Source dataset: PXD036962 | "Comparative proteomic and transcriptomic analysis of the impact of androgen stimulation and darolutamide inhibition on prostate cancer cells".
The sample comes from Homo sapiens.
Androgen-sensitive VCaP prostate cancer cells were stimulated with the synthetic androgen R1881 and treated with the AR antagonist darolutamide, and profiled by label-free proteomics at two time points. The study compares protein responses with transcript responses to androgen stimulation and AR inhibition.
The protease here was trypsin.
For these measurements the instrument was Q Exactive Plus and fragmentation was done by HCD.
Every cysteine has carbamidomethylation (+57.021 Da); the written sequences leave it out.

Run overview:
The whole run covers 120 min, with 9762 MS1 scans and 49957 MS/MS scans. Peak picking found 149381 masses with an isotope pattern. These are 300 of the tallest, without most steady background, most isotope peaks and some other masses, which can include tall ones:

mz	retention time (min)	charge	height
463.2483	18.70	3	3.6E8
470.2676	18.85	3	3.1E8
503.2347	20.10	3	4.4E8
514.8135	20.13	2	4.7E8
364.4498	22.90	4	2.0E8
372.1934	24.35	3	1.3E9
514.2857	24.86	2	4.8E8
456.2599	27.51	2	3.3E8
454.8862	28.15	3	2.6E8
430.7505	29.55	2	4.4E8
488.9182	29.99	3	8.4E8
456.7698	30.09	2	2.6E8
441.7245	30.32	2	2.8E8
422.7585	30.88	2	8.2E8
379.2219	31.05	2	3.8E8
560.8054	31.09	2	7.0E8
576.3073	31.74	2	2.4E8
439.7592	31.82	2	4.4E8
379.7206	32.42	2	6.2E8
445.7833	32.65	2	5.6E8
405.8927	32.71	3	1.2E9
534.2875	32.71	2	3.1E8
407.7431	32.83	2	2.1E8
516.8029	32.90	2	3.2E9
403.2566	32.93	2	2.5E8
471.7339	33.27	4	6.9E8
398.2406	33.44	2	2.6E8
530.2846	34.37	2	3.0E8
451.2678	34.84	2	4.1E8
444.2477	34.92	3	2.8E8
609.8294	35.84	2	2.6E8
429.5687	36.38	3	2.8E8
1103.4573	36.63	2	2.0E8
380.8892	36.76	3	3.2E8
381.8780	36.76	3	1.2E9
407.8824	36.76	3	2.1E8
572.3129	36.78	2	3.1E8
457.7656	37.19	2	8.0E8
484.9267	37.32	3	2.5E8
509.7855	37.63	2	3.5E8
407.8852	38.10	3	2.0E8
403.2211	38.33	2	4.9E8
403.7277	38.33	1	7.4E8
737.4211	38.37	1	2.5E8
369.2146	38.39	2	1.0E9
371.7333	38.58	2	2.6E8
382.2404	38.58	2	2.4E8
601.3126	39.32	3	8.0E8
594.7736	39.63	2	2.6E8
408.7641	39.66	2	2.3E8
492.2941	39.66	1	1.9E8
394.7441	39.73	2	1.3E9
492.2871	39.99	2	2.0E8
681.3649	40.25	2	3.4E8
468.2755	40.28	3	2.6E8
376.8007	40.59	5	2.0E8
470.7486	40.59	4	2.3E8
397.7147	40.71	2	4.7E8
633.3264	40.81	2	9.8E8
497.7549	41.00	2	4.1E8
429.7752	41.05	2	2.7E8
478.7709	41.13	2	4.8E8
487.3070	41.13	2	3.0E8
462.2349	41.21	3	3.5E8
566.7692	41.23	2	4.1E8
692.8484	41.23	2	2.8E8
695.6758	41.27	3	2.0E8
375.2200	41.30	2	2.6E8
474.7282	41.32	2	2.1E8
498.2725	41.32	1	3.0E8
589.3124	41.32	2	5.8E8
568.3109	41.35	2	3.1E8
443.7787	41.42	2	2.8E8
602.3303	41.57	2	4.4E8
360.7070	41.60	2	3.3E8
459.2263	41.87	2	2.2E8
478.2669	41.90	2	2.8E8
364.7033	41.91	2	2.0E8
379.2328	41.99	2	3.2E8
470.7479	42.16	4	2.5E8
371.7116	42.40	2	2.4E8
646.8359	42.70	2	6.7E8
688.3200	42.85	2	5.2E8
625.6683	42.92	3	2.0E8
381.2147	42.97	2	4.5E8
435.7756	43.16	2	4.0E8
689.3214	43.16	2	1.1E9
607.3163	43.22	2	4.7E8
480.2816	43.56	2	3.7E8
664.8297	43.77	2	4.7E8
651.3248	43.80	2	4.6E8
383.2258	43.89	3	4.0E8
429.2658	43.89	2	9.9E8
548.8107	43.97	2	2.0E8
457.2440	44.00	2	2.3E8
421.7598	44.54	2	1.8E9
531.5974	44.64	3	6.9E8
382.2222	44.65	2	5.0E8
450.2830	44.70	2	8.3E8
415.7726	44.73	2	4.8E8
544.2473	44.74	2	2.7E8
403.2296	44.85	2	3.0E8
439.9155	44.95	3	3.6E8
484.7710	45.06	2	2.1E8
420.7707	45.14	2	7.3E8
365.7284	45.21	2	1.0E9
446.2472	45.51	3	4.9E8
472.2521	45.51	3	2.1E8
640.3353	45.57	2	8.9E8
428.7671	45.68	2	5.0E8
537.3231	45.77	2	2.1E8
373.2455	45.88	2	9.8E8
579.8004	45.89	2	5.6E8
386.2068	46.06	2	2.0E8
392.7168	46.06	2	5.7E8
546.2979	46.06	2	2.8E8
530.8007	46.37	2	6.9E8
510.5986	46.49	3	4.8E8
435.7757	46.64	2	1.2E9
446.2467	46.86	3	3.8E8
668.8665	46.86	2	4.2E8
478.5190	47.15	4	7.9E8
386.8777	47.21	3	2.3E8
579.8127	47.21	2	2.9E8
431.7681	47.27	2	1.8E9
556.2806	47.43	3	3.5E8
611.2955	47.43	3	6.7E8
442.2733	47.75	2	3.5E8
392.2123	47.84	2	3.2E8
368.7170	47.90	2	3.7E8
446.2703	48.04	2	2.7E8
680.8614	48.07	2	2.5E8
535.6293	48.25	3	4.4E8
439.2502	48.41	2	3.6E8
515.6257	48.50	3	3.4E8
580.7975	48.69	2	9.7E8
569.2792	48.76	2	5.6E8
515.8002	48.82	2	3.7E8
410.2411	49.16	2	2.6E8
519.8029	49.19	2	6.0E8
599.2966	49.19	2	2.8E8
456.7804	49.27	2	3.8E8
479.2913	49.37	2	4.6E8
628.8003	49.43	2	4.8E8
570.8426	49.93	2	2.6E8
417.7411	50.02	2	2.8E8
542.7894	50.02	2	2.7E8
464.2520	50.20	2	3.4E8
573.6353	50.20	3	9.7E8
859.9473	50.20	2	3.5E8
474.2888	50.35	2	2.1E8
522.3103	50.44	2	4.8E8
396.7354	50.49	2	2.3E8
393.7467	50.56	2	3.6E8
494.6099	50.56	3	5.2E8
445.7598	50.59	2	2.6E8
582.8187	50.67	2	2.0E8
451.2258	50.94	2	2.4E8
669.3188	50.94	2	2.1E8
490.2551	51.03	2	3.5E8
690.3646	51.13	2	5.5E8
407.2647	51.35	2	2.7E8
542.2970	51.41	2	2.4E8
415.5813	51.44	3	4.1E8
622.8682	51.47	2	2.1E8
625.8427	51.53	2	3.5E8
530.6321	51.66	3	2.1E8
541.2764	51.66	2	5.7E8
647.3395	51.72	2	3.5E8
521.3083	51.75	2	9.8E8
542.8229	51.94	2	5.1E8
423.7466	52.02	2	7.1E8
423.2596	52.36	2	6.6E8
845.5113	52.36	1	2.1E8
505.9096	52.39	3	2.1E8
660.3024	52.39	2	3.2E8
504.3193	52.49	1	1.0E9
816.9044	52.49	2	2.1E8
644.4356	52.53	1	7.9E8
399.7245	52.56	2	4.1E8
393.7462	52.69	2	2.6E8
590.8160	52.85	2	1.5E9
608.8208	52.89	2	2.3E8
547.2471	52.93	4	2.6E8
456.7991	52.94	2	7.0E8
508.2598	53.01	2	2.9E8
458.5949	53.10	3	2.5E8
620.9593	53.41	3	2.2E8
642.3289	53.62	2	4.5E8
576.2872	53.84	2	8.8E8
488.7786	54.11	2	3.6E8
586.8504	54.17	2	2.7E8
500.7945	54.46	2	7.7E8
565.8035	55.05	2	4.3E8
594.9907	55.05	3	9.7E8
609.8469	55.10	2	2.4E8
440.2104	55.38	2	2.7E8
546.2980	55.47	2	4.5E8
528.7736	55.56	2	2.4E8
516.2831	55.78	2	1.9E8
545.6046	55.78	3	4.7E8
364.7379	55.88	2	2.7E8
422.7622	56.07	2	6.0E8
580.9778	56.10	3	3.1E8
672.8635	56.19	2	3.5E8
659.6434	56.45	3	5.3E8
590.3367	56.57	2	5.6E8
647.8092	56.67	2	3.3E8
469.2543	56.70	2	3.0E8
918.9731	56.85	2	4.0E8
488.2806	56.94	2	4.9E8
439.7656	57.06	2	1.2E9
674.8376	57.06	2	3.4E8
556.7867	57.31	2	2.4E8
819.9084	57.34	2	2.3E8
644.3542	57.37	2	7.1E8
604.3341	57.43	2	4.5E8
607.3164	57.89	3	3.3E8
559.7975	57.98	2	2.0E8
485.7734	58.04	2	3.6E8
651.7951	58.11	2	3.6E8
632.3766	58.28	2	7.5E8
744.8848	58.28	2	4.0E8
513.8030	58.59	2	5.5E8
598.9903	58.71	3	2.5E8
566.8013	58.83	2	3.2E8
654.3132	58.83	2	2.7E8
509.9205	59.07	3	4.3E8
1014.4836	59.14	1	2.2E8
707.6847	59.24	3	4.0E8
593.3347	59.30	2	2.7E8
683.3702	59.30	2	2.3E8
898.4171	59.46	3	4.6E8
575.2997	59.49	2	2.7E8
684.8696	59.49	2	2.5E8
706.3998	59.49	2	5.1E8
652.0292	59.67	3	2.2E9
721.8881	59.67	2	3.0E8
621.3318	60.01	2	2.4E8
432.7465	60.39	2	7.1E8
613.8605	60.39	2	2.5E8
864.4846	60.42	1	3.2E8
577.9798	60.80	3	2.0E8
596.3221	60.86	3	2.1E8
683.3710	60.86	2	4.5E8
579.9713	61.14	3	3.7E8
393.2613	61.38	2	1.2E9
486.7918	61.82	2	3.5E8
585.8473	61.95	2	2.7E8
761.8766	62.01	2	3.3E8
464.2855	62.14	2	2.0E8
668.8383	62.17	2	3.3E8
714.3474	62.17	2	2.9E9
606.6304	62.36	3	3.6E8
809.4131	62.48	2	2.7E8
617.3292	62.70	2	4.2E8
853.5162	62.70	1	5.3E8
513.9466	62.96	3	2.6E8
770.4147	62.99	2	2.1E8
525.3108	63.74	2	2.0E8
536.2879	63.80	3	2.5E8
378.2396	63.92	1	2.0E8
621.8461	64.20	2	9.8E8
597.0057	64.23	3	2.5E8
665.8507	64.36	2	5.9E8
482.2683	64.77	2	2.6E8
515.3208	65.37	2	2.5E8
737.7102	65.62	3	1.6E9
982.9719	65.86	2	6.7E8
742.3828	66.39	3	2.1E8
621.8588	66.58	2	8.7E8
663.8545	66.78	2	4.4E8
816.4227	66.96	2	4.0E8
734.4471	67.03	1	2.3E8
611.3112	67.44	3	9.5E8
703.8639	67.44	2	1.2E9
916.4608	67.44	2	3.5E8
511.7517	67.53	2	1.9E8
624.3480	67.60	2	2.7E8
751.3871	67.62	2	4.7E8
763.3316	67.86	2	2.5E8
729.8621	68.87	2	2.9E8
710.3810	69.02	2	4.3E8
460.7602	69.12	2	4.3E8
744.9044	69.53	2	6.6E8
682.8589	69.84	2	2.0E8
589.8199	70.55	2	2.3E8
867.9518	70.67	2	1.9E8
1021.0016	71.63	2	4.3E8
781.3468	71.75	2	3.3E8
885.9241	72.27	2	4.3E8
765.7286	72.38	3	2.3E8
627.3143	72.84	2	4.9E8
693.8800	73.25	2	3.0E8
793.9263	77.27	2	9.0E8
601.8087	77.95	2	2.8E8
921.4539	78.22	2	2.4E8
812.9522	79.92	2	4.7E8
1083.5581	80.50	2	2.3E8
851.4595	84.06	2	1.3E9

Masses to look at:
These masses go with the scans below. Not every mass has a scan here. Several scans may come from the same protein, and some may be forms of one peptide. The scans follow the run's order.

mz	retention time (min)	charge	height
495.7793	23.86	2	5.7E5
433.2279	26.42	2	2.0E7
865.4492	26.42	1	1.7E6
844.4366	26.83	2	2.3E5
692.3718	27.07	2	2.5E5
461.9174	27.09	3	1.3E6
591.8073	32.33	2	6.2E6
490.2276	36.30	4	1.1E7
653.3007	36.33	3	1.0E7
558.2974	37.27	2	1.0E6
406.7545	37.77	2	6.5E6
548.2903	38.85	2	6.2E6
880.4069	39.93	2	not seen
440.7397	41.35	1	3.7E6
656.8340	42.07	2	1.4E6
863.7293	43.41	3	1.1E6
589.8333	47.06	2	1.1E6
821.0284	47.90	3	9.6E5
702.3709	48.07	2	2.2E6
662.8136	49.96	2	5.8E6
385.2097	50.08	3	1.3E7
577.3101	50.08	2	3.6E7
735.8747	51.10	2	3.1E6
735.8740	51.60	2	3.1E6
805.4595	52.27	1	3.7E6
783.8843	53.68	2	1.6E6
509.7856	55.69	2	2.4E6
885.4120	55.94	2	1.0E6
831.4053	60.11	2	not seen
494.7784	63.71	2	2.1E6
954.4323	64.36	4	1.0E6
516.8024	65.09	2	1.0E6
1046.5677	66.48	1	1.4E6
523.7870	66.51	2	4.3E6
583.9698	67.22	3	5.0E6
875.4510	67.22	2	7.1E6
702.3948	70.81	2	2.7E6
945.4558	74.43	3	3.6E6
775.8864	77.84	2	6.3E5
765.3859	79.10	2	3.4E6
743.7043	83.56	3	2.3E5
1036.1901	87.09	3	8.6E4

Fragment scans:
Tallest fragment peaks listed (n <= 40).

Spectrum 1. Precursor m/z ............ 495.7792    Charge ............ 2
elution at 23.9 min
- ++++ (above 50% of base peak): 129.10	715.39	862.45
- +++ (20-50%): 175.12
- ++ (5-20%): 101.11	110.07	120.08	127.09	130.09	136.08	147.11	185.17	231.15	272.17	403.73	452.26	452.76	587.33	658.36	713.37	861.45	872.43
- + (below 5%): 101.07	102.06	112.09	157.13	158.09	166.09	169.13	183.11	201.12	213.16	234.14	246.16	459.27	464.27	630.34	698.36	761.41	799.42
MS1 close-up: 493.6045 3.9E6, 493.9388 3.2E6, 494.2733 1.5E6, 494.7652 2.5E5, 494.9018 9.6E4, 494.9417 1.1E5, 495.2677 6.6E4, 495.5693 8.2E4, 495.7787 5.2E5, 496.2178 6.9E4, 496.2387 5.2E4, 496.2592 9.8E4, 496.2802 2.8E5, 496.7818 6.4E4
Proposed peptides:
#1 KFGAQNVAR - secure
What each peak is: 101.07 immonium Q | 101.11 a1 | 112.09 immonium R-NH3 | 120.08 immonium F | 158.09 y1-NH3 | 175.12 y1 | 246.16 y2 | 459.27 y4 | 587.33 y5 | 658.36 y6 | 698.36 y7-NH3 | 715.39 y7 | 799.42 b8-NH3 | 862.45 y8

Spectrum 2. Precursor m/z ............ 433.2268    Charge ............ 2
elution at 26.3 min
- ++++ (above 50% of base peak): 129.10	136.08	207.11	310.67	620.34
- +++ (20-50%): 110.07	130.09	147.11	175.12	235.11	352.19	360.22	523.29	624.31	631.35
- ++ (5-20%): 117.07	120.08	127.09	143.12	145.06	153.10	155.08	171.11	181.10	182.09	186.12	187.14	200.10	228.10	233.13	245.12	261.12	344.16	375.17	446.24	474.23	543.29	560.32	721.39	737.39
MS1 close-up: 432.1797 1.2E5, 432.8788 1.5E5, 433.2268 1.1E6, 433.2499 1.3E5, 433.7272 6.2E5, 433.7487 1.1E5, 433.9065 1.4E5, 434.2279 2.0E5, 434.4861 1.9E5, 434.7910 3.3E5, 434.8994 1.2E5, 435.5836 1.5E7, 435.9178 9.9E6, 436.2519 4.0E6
Proposed peptides:
#1 GSTPYGGVK - secure
What each peak is: 117.07 a2 | 129.10 y1-H2O | 130.09 y1-NH3 | 136.08 immonium Y | 145.06 b2 | 147.11 y1 | 228.10 b3-H2O | 233.13 internal-PY-CO | 261.12 internal-PY | 310.67 y6(2+) | 352.19 y7-H2O(2+) | 360.22 y4 | 375.17 internal-PYGG | 474.23 internal-PYGGV | 523.29 y5 | 620.34 y6 | 721.39 y7

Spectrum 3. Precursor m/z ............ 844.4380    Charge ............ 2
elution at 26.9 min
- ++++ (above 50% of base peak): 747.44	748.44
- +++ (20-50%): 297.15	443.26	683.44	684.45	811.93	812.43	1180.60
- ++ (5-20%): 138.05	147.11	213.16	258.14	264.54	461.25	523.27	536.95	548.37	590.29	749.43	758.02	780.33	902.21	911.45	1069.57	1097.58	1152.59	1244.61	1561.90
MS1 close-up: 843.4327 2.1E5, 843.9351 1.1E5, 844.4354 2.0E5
Proposed peptides:
#1 RPASGQNSISVM[+15.9949]PAQK isolated at M+1 - probable
What each peak is: 147.11 y1 | 258.14 y2-NH3 | 443.26 y4 | 590.29 y5 | 911.45 b9 | 1069.57 a11 | 1097.58 b11 | 1180.60 b12-CH4SO | 1244.61 b12

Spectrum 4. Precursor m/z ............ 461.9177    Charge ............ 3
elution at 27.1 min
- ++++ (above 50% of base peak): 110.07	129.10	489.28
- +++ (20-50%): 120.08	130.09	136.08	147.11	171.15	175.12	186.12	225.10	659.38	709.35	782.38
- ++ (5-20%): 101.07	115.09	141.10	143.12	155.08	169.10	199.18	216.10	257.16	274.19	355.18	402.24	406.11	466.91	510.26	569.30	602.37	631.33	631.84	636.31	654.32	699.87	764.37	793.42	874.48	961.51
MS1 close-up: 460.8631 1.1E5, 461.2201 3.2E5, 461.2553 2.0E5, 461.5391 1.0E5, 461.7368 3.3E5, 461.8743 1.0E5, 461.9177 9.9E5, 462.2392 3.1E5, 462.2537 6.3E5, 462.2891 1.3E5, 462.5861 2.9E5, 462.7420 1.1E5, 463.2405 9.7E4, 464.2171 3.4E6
Proposed peptides:
#1 VVSHSGSAGLSQVR - secure
What each peak is: 101.07 immonium Q | 110.07 immonium H | 171.15 a2 | 175.12 y1 | 216.10 internal-SQ | 225.10 internal-SH | 257.16 y2-NH3 | 274.19 y2 | 402.24 y3 | 489.28 y4 | 510.26 b5 | 602.37 y5 | 636.31 b7-H2O | 654.32 b7 | 659.38 y6 | 764.37 b9-H2O | 782.38 b9 | 874.48 y9 | 961.51 y10

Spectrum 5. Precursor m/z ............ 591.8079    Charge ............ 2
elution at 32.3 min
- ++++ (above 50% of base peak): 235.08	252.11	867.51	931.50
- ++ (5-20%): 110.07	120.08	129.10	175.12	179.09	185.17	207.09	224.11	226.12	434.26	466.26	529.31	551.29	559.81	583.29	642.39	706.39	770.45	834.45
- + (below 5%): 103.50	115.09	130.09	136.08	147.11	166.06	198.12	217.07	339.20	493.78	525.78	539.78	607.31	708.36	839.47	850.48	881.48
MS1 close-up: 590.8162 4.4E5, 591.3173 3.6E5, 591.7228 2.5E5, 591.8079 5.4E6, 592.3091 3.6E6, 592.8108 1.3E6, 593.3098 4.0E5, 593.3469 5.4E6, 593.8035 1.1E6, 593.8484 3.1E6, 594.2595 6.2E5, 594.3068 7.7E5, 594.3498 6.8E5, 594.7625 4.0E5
Proposed peptides:
#1 NHPQLSAM[+15.9949]IR - probable
What each peak is: 110.07 immonium H | 175.12 y1 | 198.12 internal-PQ-CO | 224.11 a2 | 226.12 internal-PQ | 235.08 b2-NH3 | 252.11 b2 | 339.20 internal-PQL | 434.26 y8-CH4SO(2+) | 466.26 y8(2+) | 525.78 y9-H2O(2+) | 529.31 y5-CH4SO | 559.81 prec-CH4SO(2+) | 583.29 prec-NH3(2+) | 642.39 y6-CH4SO | 706.39 y6 | 770.45 y7-CH4SO | 834.45 y7 | 867.51 y8-CH4SO | 931.50 y8

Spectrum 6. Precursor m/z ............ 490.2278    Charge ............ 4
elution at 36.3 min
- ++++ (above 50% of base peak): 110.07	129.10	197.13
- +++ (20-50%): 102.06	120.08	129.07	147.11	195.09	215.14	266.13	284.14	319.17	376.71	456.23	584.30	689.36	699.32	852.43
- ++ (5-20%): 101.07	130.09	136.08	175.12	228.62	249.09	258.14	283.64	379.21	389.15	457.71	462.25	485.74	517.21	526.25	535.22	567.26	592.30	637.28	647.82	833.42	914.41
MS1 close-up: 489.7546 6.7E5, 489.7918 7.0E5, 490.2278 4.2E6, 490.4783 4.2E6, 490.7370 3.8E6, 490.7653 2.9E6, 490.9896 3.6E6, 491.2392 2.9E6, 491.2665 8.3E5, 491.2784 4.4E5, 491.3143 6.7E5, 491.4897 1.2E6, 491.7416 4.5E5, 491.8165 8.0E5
Proposed peptides:
#1 EIAGHIM[+15.9949]EFSQDQHGSR - probable
What each peak is: 101.07 immonium Q | 102.06 a1 | 110.07 immonium H | 120.08 immonium F | 129.07 internal-AG | 175.12 y1 | 195.09 internal-GH | 215.14 a2 | 228.62 y4(2+) | 266.13 internal-QH | 283.64 y5-H2O(2+) | 284.14 y5-NH3(2+) | 319.17 y3 | 379.21 internal-IAGH | 456.23 y4 | 457.71 y8(2+) | 567.26 y5-NH3 | 584.30 y5 | 699.32 y6 | 833.42 b8-CH4SO | 914.41 y8

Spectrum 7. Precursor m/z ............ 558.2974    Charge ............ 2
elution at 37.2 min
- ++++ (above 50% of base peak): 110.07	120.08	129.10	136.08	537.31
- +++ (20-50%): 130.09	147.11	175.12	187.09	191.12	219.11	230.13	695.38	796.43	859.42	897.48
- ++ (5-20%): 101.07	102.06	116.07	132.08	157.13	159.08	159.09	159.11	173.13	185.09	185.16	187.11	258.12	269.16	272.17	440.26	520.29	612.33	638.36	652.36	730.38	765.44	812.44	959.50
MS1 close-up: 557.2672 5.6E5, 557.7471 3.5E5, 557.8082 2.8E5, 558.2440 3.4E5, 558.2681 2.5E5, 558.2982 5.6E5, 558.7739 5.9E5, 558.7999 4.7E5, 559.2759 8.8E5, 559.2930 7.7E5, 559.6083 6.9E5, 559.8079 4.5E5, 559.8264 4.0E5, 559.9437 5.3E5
Proposed peptides:
#1 AFTTGTPPAPR - secure
What each peak is: 120.08 immonium F | 159.08 internal-TG | 175.12 y1 | 191.12 a2 | 219.11 b2 | 269.16 y5(2+) | 272.17 y2 | 440.26 y4 | 520.29 y5-NH3 | 537.31 y5 | 638.36 y6 | 695.38 y7 | 796.43 y8 | 897.48 y9

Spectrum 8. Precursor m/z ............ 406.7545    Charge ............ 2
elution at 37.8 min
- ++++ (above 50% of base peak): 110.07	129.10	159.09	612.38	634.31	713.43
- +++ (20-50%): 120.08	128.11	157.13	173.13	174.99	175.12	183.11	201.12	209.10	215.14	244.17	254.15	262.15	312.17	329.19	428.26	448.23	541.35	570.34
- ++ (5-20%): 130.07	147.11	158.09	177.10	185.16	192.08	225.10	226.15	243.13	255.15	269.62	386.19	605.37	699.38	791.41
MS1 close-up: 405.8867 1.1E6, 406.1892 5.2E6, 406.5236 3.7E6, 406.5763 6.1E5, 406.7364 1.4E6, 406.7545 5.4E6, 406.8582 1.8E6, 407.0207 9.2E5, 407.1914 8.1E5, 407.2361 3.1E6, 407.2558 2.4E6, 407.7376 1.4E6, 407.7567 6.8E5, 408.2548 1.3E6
Proposed peptides:
#1 VTALVGPR - secure
What each peak is: 158.09 y1-NH3 | 173.13 a2 | 175.12 y1 | 183.11 b2-H2O | 201.12 b2 | 244.17 a3 | 254.15 b3-H2O | 255.15 y2-NH3 | 312.17 y3-NH3 | 329.19 y3 | 428.26 y4 | 541.35 y5 | 612.38 y6 | 713.43 y7

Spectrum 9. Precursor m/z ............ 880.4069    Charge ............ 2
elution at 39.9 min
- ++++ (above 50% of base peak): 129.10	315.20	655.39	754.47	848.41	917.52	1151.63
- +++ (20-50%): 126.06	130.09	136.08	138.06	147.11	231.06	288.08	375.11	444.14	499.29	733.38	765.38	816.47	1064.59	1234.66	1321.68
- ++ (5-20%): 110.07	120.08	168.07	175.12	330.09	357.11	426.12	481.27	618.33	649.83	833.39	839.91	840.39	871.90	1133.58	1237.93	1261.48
Proposed peptides:
#1 DDGSSM[+15.9949]SFYVRPSPAK - secure
What each peak is: 120.08 immonium F | 129.10 y1-H2O | 130.09 y1-NH3 | 136.08 immonium Y | 147.11 y1 | 231.06 b2 | 288.08 b3 | 315.20 y3 | 357.11 b4-H2O | 375.11 b4 | 444.14 b5-H2O | 481.27 y5-H2O | 499.29 y5 | 649.83 y11(2+) | 655.39 y6 | 733.38 y14-CH4SO(2+) | 754.47 y7 | 765.38 y14(2+) | 917.52 y8 | 1064.59 y9 | 1151.63 y10 | 1234.66 y11-CH4SO

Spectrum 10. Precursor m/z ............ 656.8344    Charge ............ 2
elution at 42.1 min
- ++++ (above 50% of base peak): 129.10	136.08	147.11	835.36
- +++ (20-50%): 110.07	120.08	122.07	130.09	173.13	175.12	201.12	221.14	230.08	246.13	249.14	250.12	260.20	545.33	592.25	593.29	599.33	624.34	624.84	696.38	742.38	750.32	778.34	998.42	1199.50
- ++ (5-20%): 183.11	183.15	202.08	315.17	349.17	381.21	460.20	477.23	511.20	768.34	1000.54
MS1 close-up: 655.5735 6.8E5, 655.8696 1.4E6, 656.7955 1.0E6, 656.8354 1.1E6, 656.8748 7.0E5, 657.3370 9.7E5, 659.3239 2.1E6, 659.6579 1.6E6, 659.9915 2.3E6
Proposed peptides: none found

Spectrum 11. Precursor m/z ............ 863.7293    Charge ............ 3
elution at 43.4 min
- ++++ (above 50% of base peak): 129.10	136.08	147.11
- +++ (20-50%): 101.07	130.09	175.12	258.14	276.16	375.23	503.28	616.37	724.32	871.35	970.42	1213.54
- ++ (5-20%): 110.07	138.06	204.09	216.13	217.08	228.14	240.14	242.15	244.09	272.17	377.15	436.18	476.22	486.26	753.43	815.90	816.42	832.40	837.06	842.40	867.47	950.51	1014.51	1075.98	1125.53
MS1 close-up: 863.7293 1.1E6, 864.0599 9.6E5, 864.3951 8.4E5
Proposed peptides:
#1 KSEESYM[+15.9949]VQDYAQM[+15.9949]NHIQVEK - secure
What each peak is: 101.07 immonium Q | 110.07 immonium H | 129.10 y1-H2O | 130.09 y1-NH3 | 136.08 immonium Y | 147.11 y1 | 216.13 b2 | 217.08 internal-SE | 228.14 internal-VQ | 242.15 internal-IQ | 244.09 internal-QD | 258.14 y2-H2O | 276.16 y2 | 375.23 y3 | 436.18 b7(2+) | 486.26 y4-NH3 | 503.28 y4 | 616.37 y5 | 724.32 b6 | 753.43 y6 | 867.47 y7 | 871.35 b7 | 950.51 y8-CH4SO | 970.42 b8 | 1014.51 y8 | 1125.53 y9-NH3

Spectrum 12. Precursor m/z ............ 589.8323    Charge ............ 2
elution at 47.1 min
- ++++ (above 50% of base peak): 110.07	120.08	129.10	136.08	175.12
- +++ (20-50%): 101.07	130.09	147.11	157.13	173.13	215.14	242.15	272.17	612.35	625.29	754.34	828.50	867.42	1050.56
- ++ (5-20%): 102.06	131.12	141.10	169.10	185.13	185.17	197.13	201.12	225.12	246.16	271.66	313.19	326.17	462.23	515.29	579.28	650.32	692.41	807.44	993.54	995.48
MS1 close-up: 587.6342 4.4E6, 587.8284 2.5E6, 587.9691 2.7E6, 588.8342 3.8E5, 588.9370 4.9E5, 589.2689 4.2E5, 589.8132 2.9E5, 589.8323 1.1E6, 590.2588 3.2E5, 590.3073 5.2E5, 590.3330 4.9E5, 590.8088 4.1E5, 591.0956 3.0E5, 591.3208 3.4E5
Proposed peptides:
#1 KGSVDQYLLR - secure
What each peak is: 101.07 immonium Q | 136.08 immonium Y | 169.10 b2-NH3 | 175.12 y1 | 692.41 y5 | 807.44 y6 | 993.54 y8 | 1050.56 y9

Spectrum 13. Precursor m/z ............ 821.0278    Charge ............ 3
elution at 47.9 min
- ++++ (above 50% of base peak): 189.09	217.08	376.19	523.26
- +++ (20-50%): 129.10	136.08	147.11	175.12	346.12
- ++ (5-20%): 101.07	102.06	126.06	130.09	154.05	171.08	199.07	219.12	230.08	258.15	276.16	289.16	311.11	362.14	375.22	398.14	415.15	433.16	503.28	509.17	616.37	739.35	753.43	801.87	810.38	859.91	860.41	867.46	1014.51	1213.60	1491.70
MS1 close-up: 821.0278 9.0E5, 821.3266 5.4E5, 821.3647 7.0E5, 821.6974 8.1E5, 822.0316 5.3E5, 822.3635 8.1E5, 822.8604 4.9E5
Compared with scan 11, the neutral mass is about 128.10 Da lighter. Recurring here: that scan's y1, y2, y3, y4, y5, y6, y7 and y8.
Proposed peptides:
#1 SEESYM[+15.9949]VQDYAQM[+15.9949]NHIQVEK - secure
What each peak is: 101.07 immonium Q | 102.06 immonium E | 129.10 y1-H2O | 130.09 y1-NH3 | 136.08 immonium Y | 147.11 y1 | 189.09 a2 | 199.07 b2-H2O | 217.08 b2 | 258.15 y2-H2O | 276.16 y2 | 311.11 internal-YM[+15.9949] | 346.12 b3 | 375.22 y3 | 398.14 internal-SYM[+15.9949] | 415.15 b4-H2O | 433.16 b4 | 503.28 y4 | 616.37 y5 | 753.43 y6 | 801.87 y13-NH3(2+) | 810.38 y13(2+) | 859.91 y14(2+) | 860.41 y14(2+) isotope | 867.46 y7 | 1014.51 y8 | 1213.60 y10 | 1491.70 y12

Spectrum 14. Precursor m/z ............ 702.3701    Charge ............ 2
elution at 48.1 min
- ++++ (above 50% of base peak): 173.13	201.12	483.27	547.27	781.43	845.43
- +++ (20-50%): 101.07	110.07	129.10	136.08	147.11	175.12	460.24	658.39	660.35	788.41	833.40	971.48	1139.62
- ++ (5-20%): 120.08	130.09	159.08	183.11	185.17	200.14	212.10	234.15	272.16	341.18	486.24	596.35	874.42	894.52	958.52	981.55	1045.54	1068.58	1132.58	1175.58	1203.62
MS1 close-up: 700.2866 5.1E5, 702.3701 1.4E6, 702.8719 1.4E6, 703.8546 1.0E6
Proposed peptides:
#1 TVASSLGQIPM[+15.9949]QR - secure
What each peak is: 101.07 immonium Q | 159.08 internal-AS | 173.13 a2 | 175.12 y1 | 183.11 b2-H2O | 201.12 b2 | 272.16 b3 | 341.18 b4-H2O | 483.27 y4-CH4SO | 547.27 y4 | 596.35 y5-CH4SO | 660.35 y5 | 781.43 y7-CH4SO | 788.41 y6 | 845.43 y7 | 894.52 y8-CH4SO | 958.52 y8 | 981.55 y9-CH4SO | 1045.54 y9 | 1068.58 y10-CH4SO | 1132.58 y10 | 1139.62 y11-CH4SO | 1203.62 y11

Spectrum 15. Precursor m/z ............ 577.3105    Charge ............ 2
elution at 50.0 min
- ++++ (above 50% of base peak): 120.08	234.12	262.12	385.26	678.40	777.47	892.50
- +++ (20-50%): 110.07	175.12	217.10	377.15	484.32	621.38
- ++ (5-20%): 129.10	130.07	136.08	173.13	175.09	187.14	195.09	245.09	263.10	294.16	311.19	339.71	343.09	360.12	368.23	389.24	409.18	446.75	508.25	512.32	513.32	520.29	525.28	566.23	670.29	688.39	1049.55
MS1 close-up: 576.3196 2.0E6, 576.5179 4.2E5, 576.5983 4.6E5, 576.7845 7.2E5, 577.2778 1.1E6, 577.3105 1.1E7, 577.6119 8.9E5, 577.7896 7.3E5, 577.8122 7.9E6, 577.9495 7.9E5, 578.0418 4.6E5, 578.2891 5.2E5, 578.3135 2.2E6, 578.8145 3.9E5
Proposed peptides:
#1 NFDVGHVPIR - secure
What each peak is: 110.07 immonium H | 120.08 immonium F | 175.12 y1 | 195.09 internal-GH | 234.12 a2 | 245.09 b2-NH3 | 262.12 b2 | 294.16 internal-VGH | 311.19 y5(2+) | 339.71 y6(2+) | 360.12 b3-NH3 | 368.23 y3-NH3 | 377.15 b3 | 385.26 y3 | 389.24 y7(2+) | 446.75 y8(2+) | 484.32 y4 | 520.29 y9(2+) | 621.38 y5 | 670.29 b6 | 678.40 y6 | 777.47 y7 | 892.50 y8

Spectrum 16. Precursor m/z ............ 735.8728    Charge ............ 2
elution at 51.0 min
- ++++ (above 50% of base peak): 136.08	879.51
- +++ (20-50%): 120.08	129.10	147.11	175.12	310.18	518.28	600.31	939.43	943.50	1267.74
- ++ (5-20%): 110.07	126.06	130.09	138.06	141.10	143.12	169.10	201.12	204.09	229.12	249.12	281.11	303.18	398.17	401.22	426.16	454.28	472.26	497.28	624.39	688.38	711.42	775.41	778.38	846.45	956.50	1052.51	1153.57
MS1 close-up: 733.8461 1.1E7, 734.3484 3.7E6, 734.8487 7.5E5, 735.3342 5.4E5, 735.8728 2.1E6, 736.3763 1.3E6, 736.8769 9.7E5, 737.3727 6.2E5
Proposed peptides:
#1 LDAGGNPASGLPM[+15.9949]VR - favoured
What each peak is: 175.12 y1 | 201.12 a2 | 229.12 b2 | 454.28 y4-CH4SO | 472.26 y9(2+) | 518.28 y4 | 624.39 y6-CH4SO | 688.38 y6 | 711.42 y7-CH4SO | 775.41 y7 | 846.45 y8 | 879.51 y9-CH4SO | 943.50 y9

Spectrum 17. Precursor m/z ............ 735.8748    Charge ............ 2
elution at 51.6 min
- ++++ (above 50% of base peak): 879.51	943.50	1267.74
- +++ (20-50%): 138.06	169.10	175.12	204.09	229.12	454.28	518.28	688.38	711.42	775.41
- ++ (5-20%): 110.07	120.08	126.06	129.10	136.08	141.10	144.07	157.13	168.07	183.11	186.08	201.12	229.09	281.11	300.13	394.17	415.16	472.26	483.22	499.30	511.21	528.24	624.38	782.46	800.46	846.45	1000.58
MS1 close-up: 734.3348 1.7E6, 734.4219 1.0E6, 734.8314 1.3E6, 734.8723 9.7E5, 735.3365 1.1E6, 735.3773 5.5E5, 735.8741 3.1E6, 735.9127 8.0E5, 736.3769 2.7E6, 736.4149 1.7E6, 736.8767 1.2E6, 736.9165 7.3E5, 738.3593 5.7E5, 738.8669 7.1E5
Proposed peptides:
#1 LDAGGNPASGLPM[+15.9949]VR - secure
What each peak is: 175.12 y1 | 201.12 a2 | 229.09 internal-GGN | 229.12 b2 | 300.13 internal-AGGN | 454.28 y4-CH4SO | 472.26 y9(2+) | 511.21 b6-NH3 | 518.28 y4 | 528.24 b6 | 624.38 y6-CH4SO | 688.38 y6 | 711.42 y7-CH4SO | 775.41 y7 | 782.46 y8-CH4SO | 846.45 y8 | 879.51 y9-CH4SO | 943.50 y9

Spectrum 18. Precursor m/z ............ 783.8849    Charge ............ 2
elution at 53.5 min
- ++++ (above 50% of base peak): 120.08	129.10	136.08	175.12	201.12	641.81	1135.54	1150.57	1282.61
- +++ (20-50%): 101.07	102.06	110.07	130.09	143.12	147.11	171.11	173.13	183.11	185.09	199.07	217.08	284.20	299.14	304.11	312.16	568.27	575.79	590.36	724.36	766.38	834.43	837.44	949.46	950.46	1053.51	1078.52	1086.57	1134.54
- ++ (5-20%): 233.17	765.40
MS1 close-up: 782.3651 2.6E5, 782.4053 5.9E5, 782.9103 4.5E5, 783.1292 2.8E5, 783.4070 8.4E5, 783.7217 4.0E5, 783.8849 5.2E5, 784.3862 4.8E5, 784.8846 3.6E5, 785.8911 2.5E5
Proposed peptides:
#1 ISESPSEIM[+15.9949]ESLTK - probable
What each peak is: 102.06 immonium E | 129.10 y1-H2O | 130.09 y1-NH3 | 147.11 y1 | 173.13 a2 | 183.11 b2-H2O | 201.12 b2 | 304.11 internal-SES | 312.16 b3-H2O | 575.79 y10(2+) | 724.36 y6 | 837.44 y7 | 949.46 y8-NH3 | 1053.51 y9 | 1086.57 y10-CH4SO | 1150.57 y10

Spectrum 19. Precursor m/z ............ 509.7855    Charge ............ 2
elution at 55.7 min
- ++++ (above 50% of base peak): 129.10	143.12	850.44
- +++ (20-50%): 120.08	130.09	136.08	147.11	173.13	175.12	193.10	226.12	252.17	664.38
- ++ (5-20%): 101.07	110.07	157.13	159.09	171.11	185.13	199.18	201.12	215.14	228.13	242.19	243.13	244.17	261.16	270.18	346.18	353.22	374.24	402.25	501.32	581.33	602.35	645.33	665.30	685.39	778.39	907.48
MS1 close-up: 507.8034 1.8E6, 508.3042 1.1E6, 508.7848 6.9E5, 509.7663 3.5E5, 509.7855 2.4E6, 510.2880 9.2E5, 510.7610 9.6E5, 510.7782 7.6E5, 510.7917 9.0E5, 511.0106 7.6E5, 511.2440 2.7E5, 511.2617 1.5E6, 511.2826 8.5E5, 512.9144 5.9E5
Proposed peptides:
#1 [+27.9949]-KLM[+15.9949]LDLNK - favoured
What each peak is: 129.10 a1 | 130.09 y1-NH3 | 147.11 y1 | 242.19 a2 | 252.17 b2-H2O | 261.16 y2 | 270.18 b2 | 353.22 b3-CH4SO | 374.24 y3 | 581.33 b5-CH4SO | 602.35 y5 | 645.33 b5 | 685.39 y6-CH4SO

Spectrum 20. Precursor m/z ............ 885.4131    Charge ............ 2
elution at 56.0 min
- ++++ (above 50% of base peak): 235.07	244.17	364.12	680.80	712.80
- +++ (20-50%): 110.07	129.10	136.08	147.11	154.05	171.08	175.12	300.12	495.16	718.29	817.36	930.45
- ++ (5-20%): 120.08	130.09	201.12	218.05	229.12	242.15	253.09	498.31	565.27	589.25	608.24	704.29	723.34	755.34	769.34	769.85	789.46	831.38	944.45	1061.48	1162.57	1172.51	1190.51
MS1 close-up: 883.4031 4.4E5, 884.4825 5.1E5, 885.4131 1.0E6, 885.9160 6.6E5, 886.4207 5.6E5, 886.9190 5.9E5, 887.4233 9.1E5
Proposed peptides:
#1 SM[+15.9949]EMLVEHQAHDILT - secure
What each peak is: 110.07 immonium H | 171.08 b2-CH4SO | 235.07 b2 | 300.12 b3-CH4SO | 364.12 b3 | 495.16 b4 | 608.24 b5 | 704.29 b12-NH3(2+) | 712.80 b12(2+) | 769.34 b13(2+) | 769.85 b13(2+) isotope | 1172.51 b10

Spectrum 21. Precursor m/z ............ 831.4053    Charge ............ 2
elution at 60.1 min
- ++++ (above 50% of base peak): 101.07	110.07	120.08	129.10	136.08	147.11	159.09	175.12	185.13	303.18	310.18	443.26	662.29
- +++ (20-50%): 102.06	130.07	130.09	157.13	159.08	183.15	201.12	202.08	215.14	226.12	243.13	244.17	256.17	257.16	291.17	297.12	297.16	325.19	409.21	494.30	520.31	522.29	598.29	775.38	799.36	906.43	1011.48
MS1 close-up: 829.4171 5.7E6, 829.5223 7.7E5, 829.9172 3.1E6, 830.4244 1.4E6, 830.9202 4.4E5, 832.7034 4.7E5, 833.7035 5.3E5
Proposed peptides:
#1 AIAMSLGQDIPM[+15.9949]DQR - probable
What each peak is: 101.07 immonium Q | 157.13 a2 | 175.12 y1 | 185.13 b2 | 256.17 b3 | 303.18 y2 | 598.29 y5-CH4SO | 662.29 y5 | 775.38 y6 | 1011.48 y9-CH4SO

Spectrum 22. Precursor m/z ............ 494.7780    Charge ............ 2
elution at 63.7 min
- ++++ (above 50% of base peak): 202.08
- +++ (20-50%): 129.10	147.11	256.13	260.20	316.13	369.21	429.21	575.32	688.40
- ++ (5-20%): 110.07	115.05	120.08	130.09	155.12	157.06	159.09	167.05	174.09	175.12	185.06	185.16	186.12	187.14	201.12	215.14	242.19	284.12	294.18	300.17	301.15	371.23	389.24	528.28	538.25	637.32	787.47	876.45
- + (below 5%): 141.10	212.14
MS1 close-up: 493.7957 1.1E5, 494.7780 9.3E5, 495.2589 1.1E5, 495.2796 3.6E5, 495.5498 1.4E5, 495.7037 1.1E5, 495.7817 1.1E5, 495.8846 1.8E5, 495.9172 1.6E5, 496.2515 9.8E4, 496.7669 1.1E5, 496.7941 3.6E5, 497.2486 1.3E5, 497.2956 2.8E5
Proposed peptides:
#1 SNVIWEIK - secure
What each peak is: 129.10 y1-H2O | 130.09 y1-NH3 | 147.11 y1 | 159.09 immonium W | 174.09 a2 | 185.06 b2-NH3 | 202.08 b2 | 242.19 y2-H2O | 260.20 y2 | 284.12 b3-NH3 | 300.17 internal-IW | 301.15 b3 | 316.13 internal-WE | 371.23 y3-H2O | 389.24 y3 | 429.21 internal-IWE | 528.28 internal-VIWE | 575.32 y4 | 688.40 y5 | 787.47 y6

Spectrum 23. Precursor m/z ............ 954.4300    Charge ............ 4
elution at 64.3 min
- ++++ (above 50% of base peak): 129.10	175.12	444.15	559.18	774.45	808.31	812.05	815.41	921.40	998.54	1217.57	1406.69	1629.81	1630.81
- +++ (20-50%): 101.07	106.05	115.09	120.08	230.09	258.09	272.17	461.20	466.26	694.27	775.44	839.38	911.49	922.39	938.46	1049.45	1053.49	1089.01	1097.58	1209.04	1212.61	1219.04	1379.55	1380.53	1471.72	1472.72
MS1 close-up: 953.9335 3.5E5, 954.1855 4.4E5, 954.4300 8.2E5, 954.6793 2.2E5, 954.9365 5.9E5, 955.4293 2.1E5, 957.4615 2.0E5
Proposed peptides:
#1 KSM[+15.9949]SEDGGLQESN[+0.9840]PCADDFVSASTADVSHTNLGTIR isolated at M+1 - favoured
#2 KSM[+15.9949]SEDGGLQESNPCADDFVSASTADVSHTNLGTIR isolated at M+2 - outside chance
What each peak is, taking the likeliest candidate: 101.07 immonium Q | 120.08 immonium F | 175.12 y1 | 230.09 internal-PC-CO | 258.09 internal-PC | 444.15 internal-N[+0.9840]PCA | 461.20 b9(2+) | 559.18 internal-PCADD | 694.27 b6 | 774.45 y7 | 808.31 b8 | 812.05 y23(3+) | 815.41 y16(2+) | 911.49 y8 | 921.40 b9 | 938.46 y18(2+) | 998.54 y9 | 1049.45 b10 | 1053.49 y20(2+) | 1089.01 y21(2+) | 1209.04 y23-NH3(2+) | 1212.61 y11 | 1217.57 y23(2+) | 1380.53 b13 | 1629.81 y16 | 1630.81 y16 isotope

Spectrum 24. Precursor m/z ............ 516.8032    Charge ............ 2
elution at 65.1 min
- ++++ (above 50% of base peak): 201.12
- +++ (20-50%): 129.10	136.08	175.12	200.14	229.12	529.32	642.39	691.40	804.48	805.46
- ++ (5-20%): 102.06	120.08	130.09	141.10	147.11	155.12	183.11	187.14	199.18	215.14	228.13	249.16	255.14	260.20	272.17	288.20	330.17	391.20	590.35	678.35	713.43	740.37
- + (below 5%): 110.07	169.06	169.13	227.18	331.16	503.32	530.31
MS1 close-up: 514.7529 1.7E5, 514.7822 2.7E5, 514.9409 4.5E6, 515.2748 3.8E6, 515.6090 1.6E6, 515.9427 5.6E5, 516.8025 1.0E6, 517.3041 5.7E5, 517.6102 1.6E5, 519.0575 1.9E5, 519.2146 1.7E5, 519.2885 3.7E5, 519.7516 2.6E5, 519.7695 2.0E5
Proposed peptides:
#1 DLLTSSGVLK - secure
What each peak is: 129.10 y1-H2O | 130.09 y1-NH3 | 147.11 y1 | 187.14 internal-LT-CO | 199.18 internal-LL-CO | 201.12 a2 | 215.14 internal-LT | 227.18 internal-LL | 229.12 b2 | 260.20 y2 | 331.16 internal-SSGV | 503.32 y5 | 590.35 y6 | 691.40 y7 | 804.48 y8

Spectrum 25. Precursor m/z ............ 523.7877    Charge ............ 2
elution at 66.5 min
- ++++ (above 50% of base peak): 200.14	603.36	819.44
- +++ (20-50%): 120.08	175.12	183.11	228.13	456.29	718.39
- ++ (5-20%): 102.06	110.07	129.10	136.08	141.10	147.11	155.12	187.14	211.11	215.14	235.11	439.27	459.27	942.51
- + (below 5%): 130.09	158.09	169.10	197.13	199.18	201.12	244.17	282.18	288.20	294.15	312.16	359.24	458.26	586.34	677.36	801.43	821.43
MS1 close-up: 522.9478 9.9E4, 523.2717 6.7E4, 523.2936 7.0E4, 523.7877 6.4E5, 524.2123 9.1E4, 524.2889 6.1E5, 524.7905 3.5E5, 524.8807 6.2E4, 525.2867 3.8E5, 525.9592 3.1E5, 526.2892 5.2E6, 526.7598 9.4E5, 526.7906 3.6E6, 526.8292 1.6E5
Proposed peptides:
#1 NLTDFPALR - secure
What each peak is: 120.08 immonium F | 141.10 internal-PA-CO | 158.09 y1-NH3 | 169.10 internal-PA | 175.12 y1 | 187.14 internal-LT-CO | 197.13 internal-LT-H2O | 200.14 a2 | 211.11 b2-NH3 | 215.14 internal-LT | 228.13 b2 | 282.18 internal-PAL | 288.20 y2 | 312.16 b3-NH3 | 359.24 y3 | 439.27 y4-NH3 | 456.29 y4 | 586.34 y5-NH3 | 603.36 y5 | 718.39 y6 | 801.43 y7-H2O | 819.44 y7

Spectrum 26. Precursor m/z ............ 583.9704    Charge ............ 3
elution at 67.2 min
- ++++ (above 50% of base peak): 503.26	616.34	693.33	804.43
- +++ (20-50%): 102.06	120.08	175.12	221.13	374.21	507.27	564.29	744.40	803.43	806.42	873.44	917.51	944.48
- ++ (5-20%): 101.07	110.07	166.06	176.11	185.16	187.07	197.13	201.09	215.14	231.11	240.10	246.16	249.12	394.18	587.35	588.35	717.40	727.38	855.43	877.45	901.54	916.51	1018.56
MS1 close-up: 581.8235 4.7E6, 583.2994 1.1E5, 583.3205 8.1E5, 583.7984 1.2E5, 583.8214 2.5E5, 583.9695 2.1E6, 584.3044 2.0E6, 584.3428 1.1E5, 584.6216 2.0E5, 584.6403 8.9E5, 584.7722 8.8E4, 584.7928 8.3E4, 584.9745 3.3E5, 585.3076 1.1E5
Proposed peptides:
#1 HGQALGELAEQLEQAR - secure
What each peak is: 101.07 immonium Q | 102.06 immonium E | 110.07 immonium H | 175.12 y1 | 187.07 internal-GE | 201.09 internal-AE | 246.16 y2 | 374.21 y3 | 394.18 b4 | 503.26 y4 | 507.27 b5 | 564.29 b6 | 616.34 y5 | 693.33 b7 | 727.38 y6-NH3 | 744.40 y6 | 806.42 b8 | 855.43 y7-H2O | 873.44 y7 | 877.45 b9 | 944.48 y8

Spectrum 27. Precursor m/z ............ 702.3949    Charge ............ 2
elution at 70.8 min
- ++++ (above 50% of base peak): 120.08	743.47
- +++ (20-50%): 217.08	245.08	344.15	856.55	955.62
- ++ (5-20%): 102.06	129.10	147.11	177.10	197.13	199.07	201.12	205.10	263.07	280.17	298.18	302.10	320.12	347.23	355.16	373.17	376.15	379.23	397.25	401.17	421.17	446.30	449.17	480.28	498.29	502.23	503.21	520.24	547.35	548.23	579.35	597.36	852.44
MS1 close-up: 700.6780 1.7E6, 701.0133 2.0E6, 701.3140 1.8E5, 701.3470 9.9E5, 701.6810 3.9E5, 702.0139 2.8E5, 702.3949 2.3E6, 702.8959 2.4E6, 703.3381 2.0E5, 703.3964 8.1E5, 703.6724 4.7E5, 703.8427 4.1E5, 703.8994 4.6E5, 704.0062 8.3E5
Proposed peptides:
#1 FGN[+0.9840]EVIPVTVTVK - secure
What each peak is: 102.06 immonium E | 120.08 immonium F | 129.10 y1-H2O | 147.11 y1 | 177.10 a2 | 197.13 internal-PV | 201.12 internal-VT | 205.10 b2 | 217.08 internal-N[+0.9840]E-CO | 245.08 internal-N[+0.9840]E | 280.17 internal-PVT-H2O | 298.18 internal-PVT | 302.10 internal-GN[+0.9840]E | 320.12 b3 | 344.15 internal-N[+0.9840]EV | 347.23 y3 | 397.25 internal-PVTV | 401.17 internal-GN[+0.9840]EV | 421.17 a4 | 446.30 y4 | 449.17 b4 | 498.29 internal-PVTVT | 520.24 a5 | 547.35 y5 | 548.23 b5 | 597.36 internal-PVTVTV | 743.47 y7 | 856.55 y8 | 955.62 y9

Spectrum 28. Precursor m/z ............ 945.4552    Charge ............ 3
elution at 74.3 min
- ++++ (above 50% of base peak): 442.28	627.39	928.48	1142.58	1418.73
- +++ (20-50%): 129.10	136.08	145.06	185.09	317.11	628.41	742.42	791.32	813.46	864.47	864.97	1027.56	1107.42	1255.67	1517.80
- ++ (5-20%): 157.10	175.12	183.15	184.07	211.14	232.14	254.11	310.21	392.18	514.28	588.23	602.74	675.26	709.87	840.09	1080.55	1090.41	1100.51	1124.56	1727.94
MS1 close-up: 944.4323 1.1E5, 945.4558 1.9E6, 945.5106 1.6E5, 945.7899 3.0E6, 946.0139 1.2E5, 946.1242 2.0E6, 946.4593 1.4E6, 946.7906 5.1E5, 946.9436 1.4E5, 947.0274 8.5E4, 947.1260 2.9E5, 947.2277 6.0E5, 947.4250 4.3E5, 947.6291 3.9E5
Proposed peptides:
#1 GSGDPSSSSSSGNPLVYLDVDAN[+0.9840]GKPLGR - secure
What each peak is: 136.08 immonium Y | 145.06 b2 | 157.10 internal-PS-CO | 175.12 y1 | 183.15 internal-PL-CO | 184.07 b3-H2O | 185.09 internal-PS | 211.14 internal-PL | 232.14 y2 | 310.21 internal-PLV | 317.11 b4 | 392.18 internal-YLD | 442.28 y4 | 514.28 y10(2+) | 588.23 b7 | 627.39 y6 | 675.26 b8 | 709.87 y13(2+) | 742.42 y7 | 813.46 y8 | 864.47 y16(2+) | 864.97 y16(2+) isotope | 928.48 y9 | 1027.56 y10 | 1080.55 y21(2+) | 1107.42 b13 | 1124.56 y11-H2O | 1142.58 y11 | 1255.67 y12 | 1418.73 y13 | 1517.80 y14 | 1727.94 y16

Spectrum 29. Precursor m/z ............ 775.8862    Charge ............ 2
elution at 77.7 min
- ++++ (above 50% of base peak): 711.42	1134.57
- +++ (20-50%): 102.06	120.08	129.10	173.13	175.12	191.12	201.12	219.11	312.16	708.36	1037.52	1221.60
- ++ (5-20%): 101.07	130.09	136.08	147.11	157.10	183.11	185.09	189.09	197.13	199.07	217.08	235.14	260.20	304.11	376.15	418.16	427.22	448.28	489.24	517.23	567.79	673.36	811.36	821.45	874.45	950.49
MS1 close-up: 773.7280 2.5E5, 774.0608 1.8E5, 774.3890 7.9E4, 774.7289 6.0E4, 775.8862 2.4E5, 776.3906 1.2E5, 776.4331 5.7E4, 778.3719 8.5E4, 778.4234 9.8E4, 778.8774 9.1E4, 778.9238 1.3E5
Compared with scan 18, the neutral mass is about 16.00 Da lighter. Recurring here: that scan's b2 and y1. Shifted by that mass, divided by the ion's charge: scan 18's y6 to 708.36, y7 to 821.45, y9 to 1037.52, y10 to 1134.57, y10(2+) to 567.79.
Proposed peptides:
#1 ISESPSEIMESLTK - secure
What each peak is: 102.06 immonium E | 129.10 y1-H2O | 130.09 y1-NH3 | 147.11 y1 | 173.13 a2 | 183.11 b2-H2O | 201.12 b2 | 304.11 internal-SES | 312.16 b3-H2O | 427.22 internal-PSEI | 448.28 y4 | 567.79 y10(2+) | 708.36 y6 | 821.45 y7 | 950.49 y8 | 1037.52 y9 | 1134.57 y10 | 1221.60 y11

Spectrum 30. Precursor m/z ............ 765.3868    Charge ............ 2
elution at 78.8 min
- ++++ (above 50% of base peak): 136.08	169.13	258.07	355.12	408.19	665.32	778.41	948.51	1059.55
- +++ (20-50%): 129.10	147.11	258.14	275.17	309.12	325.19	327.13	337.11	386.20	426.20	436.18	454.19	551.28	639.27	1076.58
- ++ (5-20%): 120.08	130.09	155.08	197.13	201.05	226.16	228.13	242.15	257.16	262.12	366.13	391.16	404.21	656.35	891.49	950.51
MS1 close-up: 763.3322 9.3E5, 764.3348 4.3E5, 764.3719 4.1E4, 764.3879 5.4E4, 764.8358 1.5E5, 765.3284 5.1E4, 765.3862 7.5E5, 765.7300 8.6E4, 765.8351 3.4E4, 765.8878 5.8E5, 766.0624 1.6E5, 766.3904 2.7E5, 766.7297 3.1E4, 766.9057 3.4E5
Proposed peptides:
#1 [+27.9949]-GDGPVQGIINFEQK - probable
What each peak is: 120.08 immonium F | 129.10 y1-H2O | 130.09 y1-NH3 | 147.11 y1 | 155.08 internal-GP | 169.13 internal-PV-CO | 197.13 internal-PV | 201.05 b2 | 228.13 internal-VQ | 257.16 y2-H2O | 258.07 b3 | 258.14 y2-NH3 | 262.12 internal-NF | 275.17 y2 | 325.19 internal-PVQ | 327.13 a4 | 337.11 b4-H2O | 355.12 b4 | 386.20 y3-H2O | 391.16 internal-NFE | 404.21 y3 | 426.20 a5 | 436.18 b5-H2O | 454.19 b5 | 551.28 y4 | 639.27 b7 | 665.32 y5 | 778.41 y6 | 891.49 y7 | 948.51 y8 | 1059.55 y9-NH3 | 1076.58 y9

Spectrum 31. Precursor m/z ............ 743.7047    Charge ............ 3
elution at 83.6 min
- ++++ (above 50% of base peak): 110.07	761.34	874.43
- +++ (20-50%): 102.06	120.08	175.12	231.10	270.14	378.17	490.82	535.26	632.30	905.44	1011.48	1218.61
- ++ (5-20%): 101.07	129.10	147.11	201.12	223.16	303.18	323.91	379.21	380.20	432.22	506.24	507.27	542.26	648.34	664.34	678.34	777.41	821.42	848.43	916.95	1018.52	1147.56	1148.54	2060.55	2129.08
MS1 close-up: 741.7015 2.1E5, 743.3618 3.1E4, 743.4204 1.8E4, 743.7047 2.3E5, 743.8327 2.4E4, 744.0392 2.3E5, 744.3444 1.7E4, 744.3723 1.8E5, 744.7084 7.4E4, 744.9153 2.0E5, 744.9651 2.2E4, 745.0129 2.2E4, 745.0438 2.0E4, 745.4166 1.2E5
Proposed peptides:
#1 [+27.9949]-LQQHIQELEAHLEAEEGAR - favoured
What each peak is: 101.07 immonium Q | 102.06 immonium E | 110.07 immonium H | 175.12 y1 | 270.14 b2 | 303.18 y3 | 379.21 internal-QHI | 380.20 b3-H2O | 432.22 y4 | 506.24 y9(2+) | 507.27 a4 | 535.26 b4 | 632.30 y6 | 648.34 b5 | 678.34 b11(2+) | 761.34 y7 | 874.43 y8 | 905.44 b7 | 1011.48 y9 | 1018.52 b8 | 1147.56 b9 | 1218.61 b10

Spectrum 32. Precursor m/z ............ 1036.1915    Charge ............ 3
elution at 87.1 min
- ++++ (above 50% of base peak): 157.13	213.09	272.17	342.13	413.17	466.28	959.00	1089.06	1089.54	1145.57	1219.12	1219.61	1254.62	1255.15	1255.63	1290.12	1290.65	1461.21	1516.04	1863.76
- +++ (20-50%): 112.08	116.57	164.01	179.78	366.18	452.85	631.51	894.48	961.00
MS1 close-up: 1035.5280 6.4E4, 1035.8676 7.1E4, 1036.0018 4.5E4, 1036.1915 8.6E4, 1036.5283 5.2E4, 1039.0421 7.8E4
Proposed peptides:
#1 ALPDEAAFIEMEIEATNGAVPQGQRPPPR isolated at M+2 - probable
What each peak is: 157.13 a2 | 272.17 y2 | 342.13 internal-PDE | 413.17 internal-PDEA | 466.28 y4 | 894.48 y17(2+) | 959.00 y18(2+) | 1089.06 y20(2+) | 1145.57 y21(2+) | 1219.12 y22(2+) | 1254.62 y23(2+)

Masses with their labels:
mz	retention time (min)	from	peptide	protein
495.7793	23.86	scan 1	KFGAQNVAR	TERF2IP
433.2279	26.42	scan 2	GSTPYGGVK	ACAT1
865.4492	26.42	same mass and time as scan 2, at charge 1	GSTPYGGVK	ACAT1
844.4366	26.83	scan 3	RPASGQNSISVM[+15.9949]PAQK isolated at M+1	NEK1
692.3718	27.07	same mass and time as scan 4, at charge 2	VVSHSGSAGLSQVR	NFRKB
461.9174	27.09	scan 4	VVSHSGSAGLSQVR	NFRKB
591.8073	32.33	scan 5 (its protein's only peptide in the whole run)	NHPQLSAM[+15.9949]IR	TSPYL1 (rests on one peptide)
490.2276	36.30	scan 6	EIAGHIM[+15.9949]EFSQDQHGSR	PUM1
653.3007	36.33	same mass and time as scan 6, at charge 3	EIAGHIM[+15.9949]EFSQDQHGSR	PUM1
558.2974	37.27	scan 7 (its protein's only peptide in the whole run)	AFTTGTPPAPR	LZTR1 (rests on one peptide)
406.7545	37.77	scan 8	VTALVGPR	LIFR
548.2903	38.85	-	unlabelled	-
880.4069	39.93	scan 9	DDGSSM[+15.9949]SFYVRPSPAK	TERF2IP
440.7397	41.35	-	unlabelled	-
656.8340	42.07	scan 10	unlabelled	-
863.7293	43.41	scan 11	KSEESYM[+15.9949]VQDYAQM[+15.9949]NHIQVEK	ARHGEF16
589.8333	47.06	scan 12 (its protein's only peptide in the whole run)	KGSVDQYLLR	RNF169 (rests on one peptide)
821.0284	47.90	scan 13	SEESYM[+15.9949]VQDYAQM[+15.9949]NHIQVEK	ARHGEF16
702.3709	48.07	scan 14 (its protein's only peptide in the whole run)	TVASSLGQIPM[+15.9949]QR	ZNF346 (rests on one peptide)
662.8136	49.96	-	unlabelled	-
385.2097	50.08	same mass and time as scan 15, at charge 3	NFDVGHVPIR	METAP2
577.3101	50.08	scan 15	NFDVGHVPIR	METAP2
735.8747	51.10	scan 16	LDAGGNPASGLPM[+15.9949]VR (uncertain)	ARHGEF16, if the peptide is right
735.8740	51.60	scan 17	LDAGGNPASGLPM[+15.9949]VR	ARHGEF16
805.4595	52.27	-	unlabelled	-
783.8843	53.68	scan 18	ISESPSEIM[+15.9949]ESLTK	HUWE1
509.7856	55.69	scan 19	[+27.9949]-KLM[+15.9949]LDLNK (uncertain)	HADHB, if the peptide is right
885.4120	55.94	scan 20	SM[+15.9949]EMLVEHQAHDILT	PSMD13
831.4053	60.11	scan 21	AIAMSLGQDIPM[+15.9949]DQR	HUWE1
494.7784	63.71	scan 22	SNVIWEIK	LIFR
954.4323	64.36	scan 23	KSM[+15.9949]SEDGGLQESN[+0.9840]PCADDFVSASTADVSHTNLGTIR isolated at M+1 (uncertain)	AVL9
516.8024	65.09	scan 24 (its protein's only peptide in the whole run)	DLLTSSGVLK	ZNF773 (rests on one peptide)
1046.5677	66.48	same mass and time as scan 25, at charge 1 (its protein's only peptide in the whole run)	NLTDFPALR	EPM2AIP1 (rests on one peptide)
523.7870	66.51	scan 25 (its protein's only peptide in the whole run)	NLTDFPALR	EPM2AIP1 (rests on one peptide)
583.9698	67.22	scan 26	HGQALGELAEQLEQAR	MYH14
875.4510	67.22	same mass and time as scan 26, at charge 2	HGQALGELAEQLEQAR	MYH14
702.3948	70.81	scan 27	FGN[+0.9840]EVIPVTVTVK	ACAT1
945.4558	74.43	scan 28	GSGDPSSSSSSGNPLVYLDVDAN[+0.9840]GKPLGR	PPIF
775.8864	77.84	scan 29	ISESPSEIMESLTK	HUWE1
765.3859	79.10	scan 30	[+27.9949]-GDGPVQGIINFEQK	SOD1
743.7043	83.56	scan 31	[+27.9949]-LQQHIQELEAHLEAEEGAR (uncertain)	MYH14, if the peptide is right
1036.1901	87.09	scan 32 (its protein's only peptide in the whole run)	ALPDEAAFIEMEIEATNGAVPQGQRPPPR isolated at M+2	ZDHHC9 (rests on one peptide)

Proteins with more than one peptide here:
- Scans 1 and 9: 2 peptides of Telomeric repeat-binding factor 2-interacting protein 1 (TERF2IP, Q9NYB0). These scans cover residues 24-39 and 384-392 of its 399 residues.
- Scans 2 and 27: 2 peptides of Acetyl-CoA acetyltransferase, mitochondrial (ACAT1, P24752). These scans cover residues 166-174 and 231-243 of its 427 residues.
- Scans 8 and 22: 2 peptides of Leukemia inhibitory factor receptor (LIFR, P42702). These scans cover residues 168-175 and 358-365 of its 1097 residues.
- Scans 11, 13 and 17: 3 peptides of Rho guanine nucleotide exchange factor 16 (ARHGEF16, Q5VV41). These scans cover residues 25-39 and 541-561 of its 709 residues. Scan 16 may belong here too.
- Scans 18, 21 and 29: 2 peptides of E3 ubiquitin-protein ligase HUWE1 (HUWE1, Q7Z6Z7). These scans cover residues 232-245 and 1378-1392 of its 4374 residues.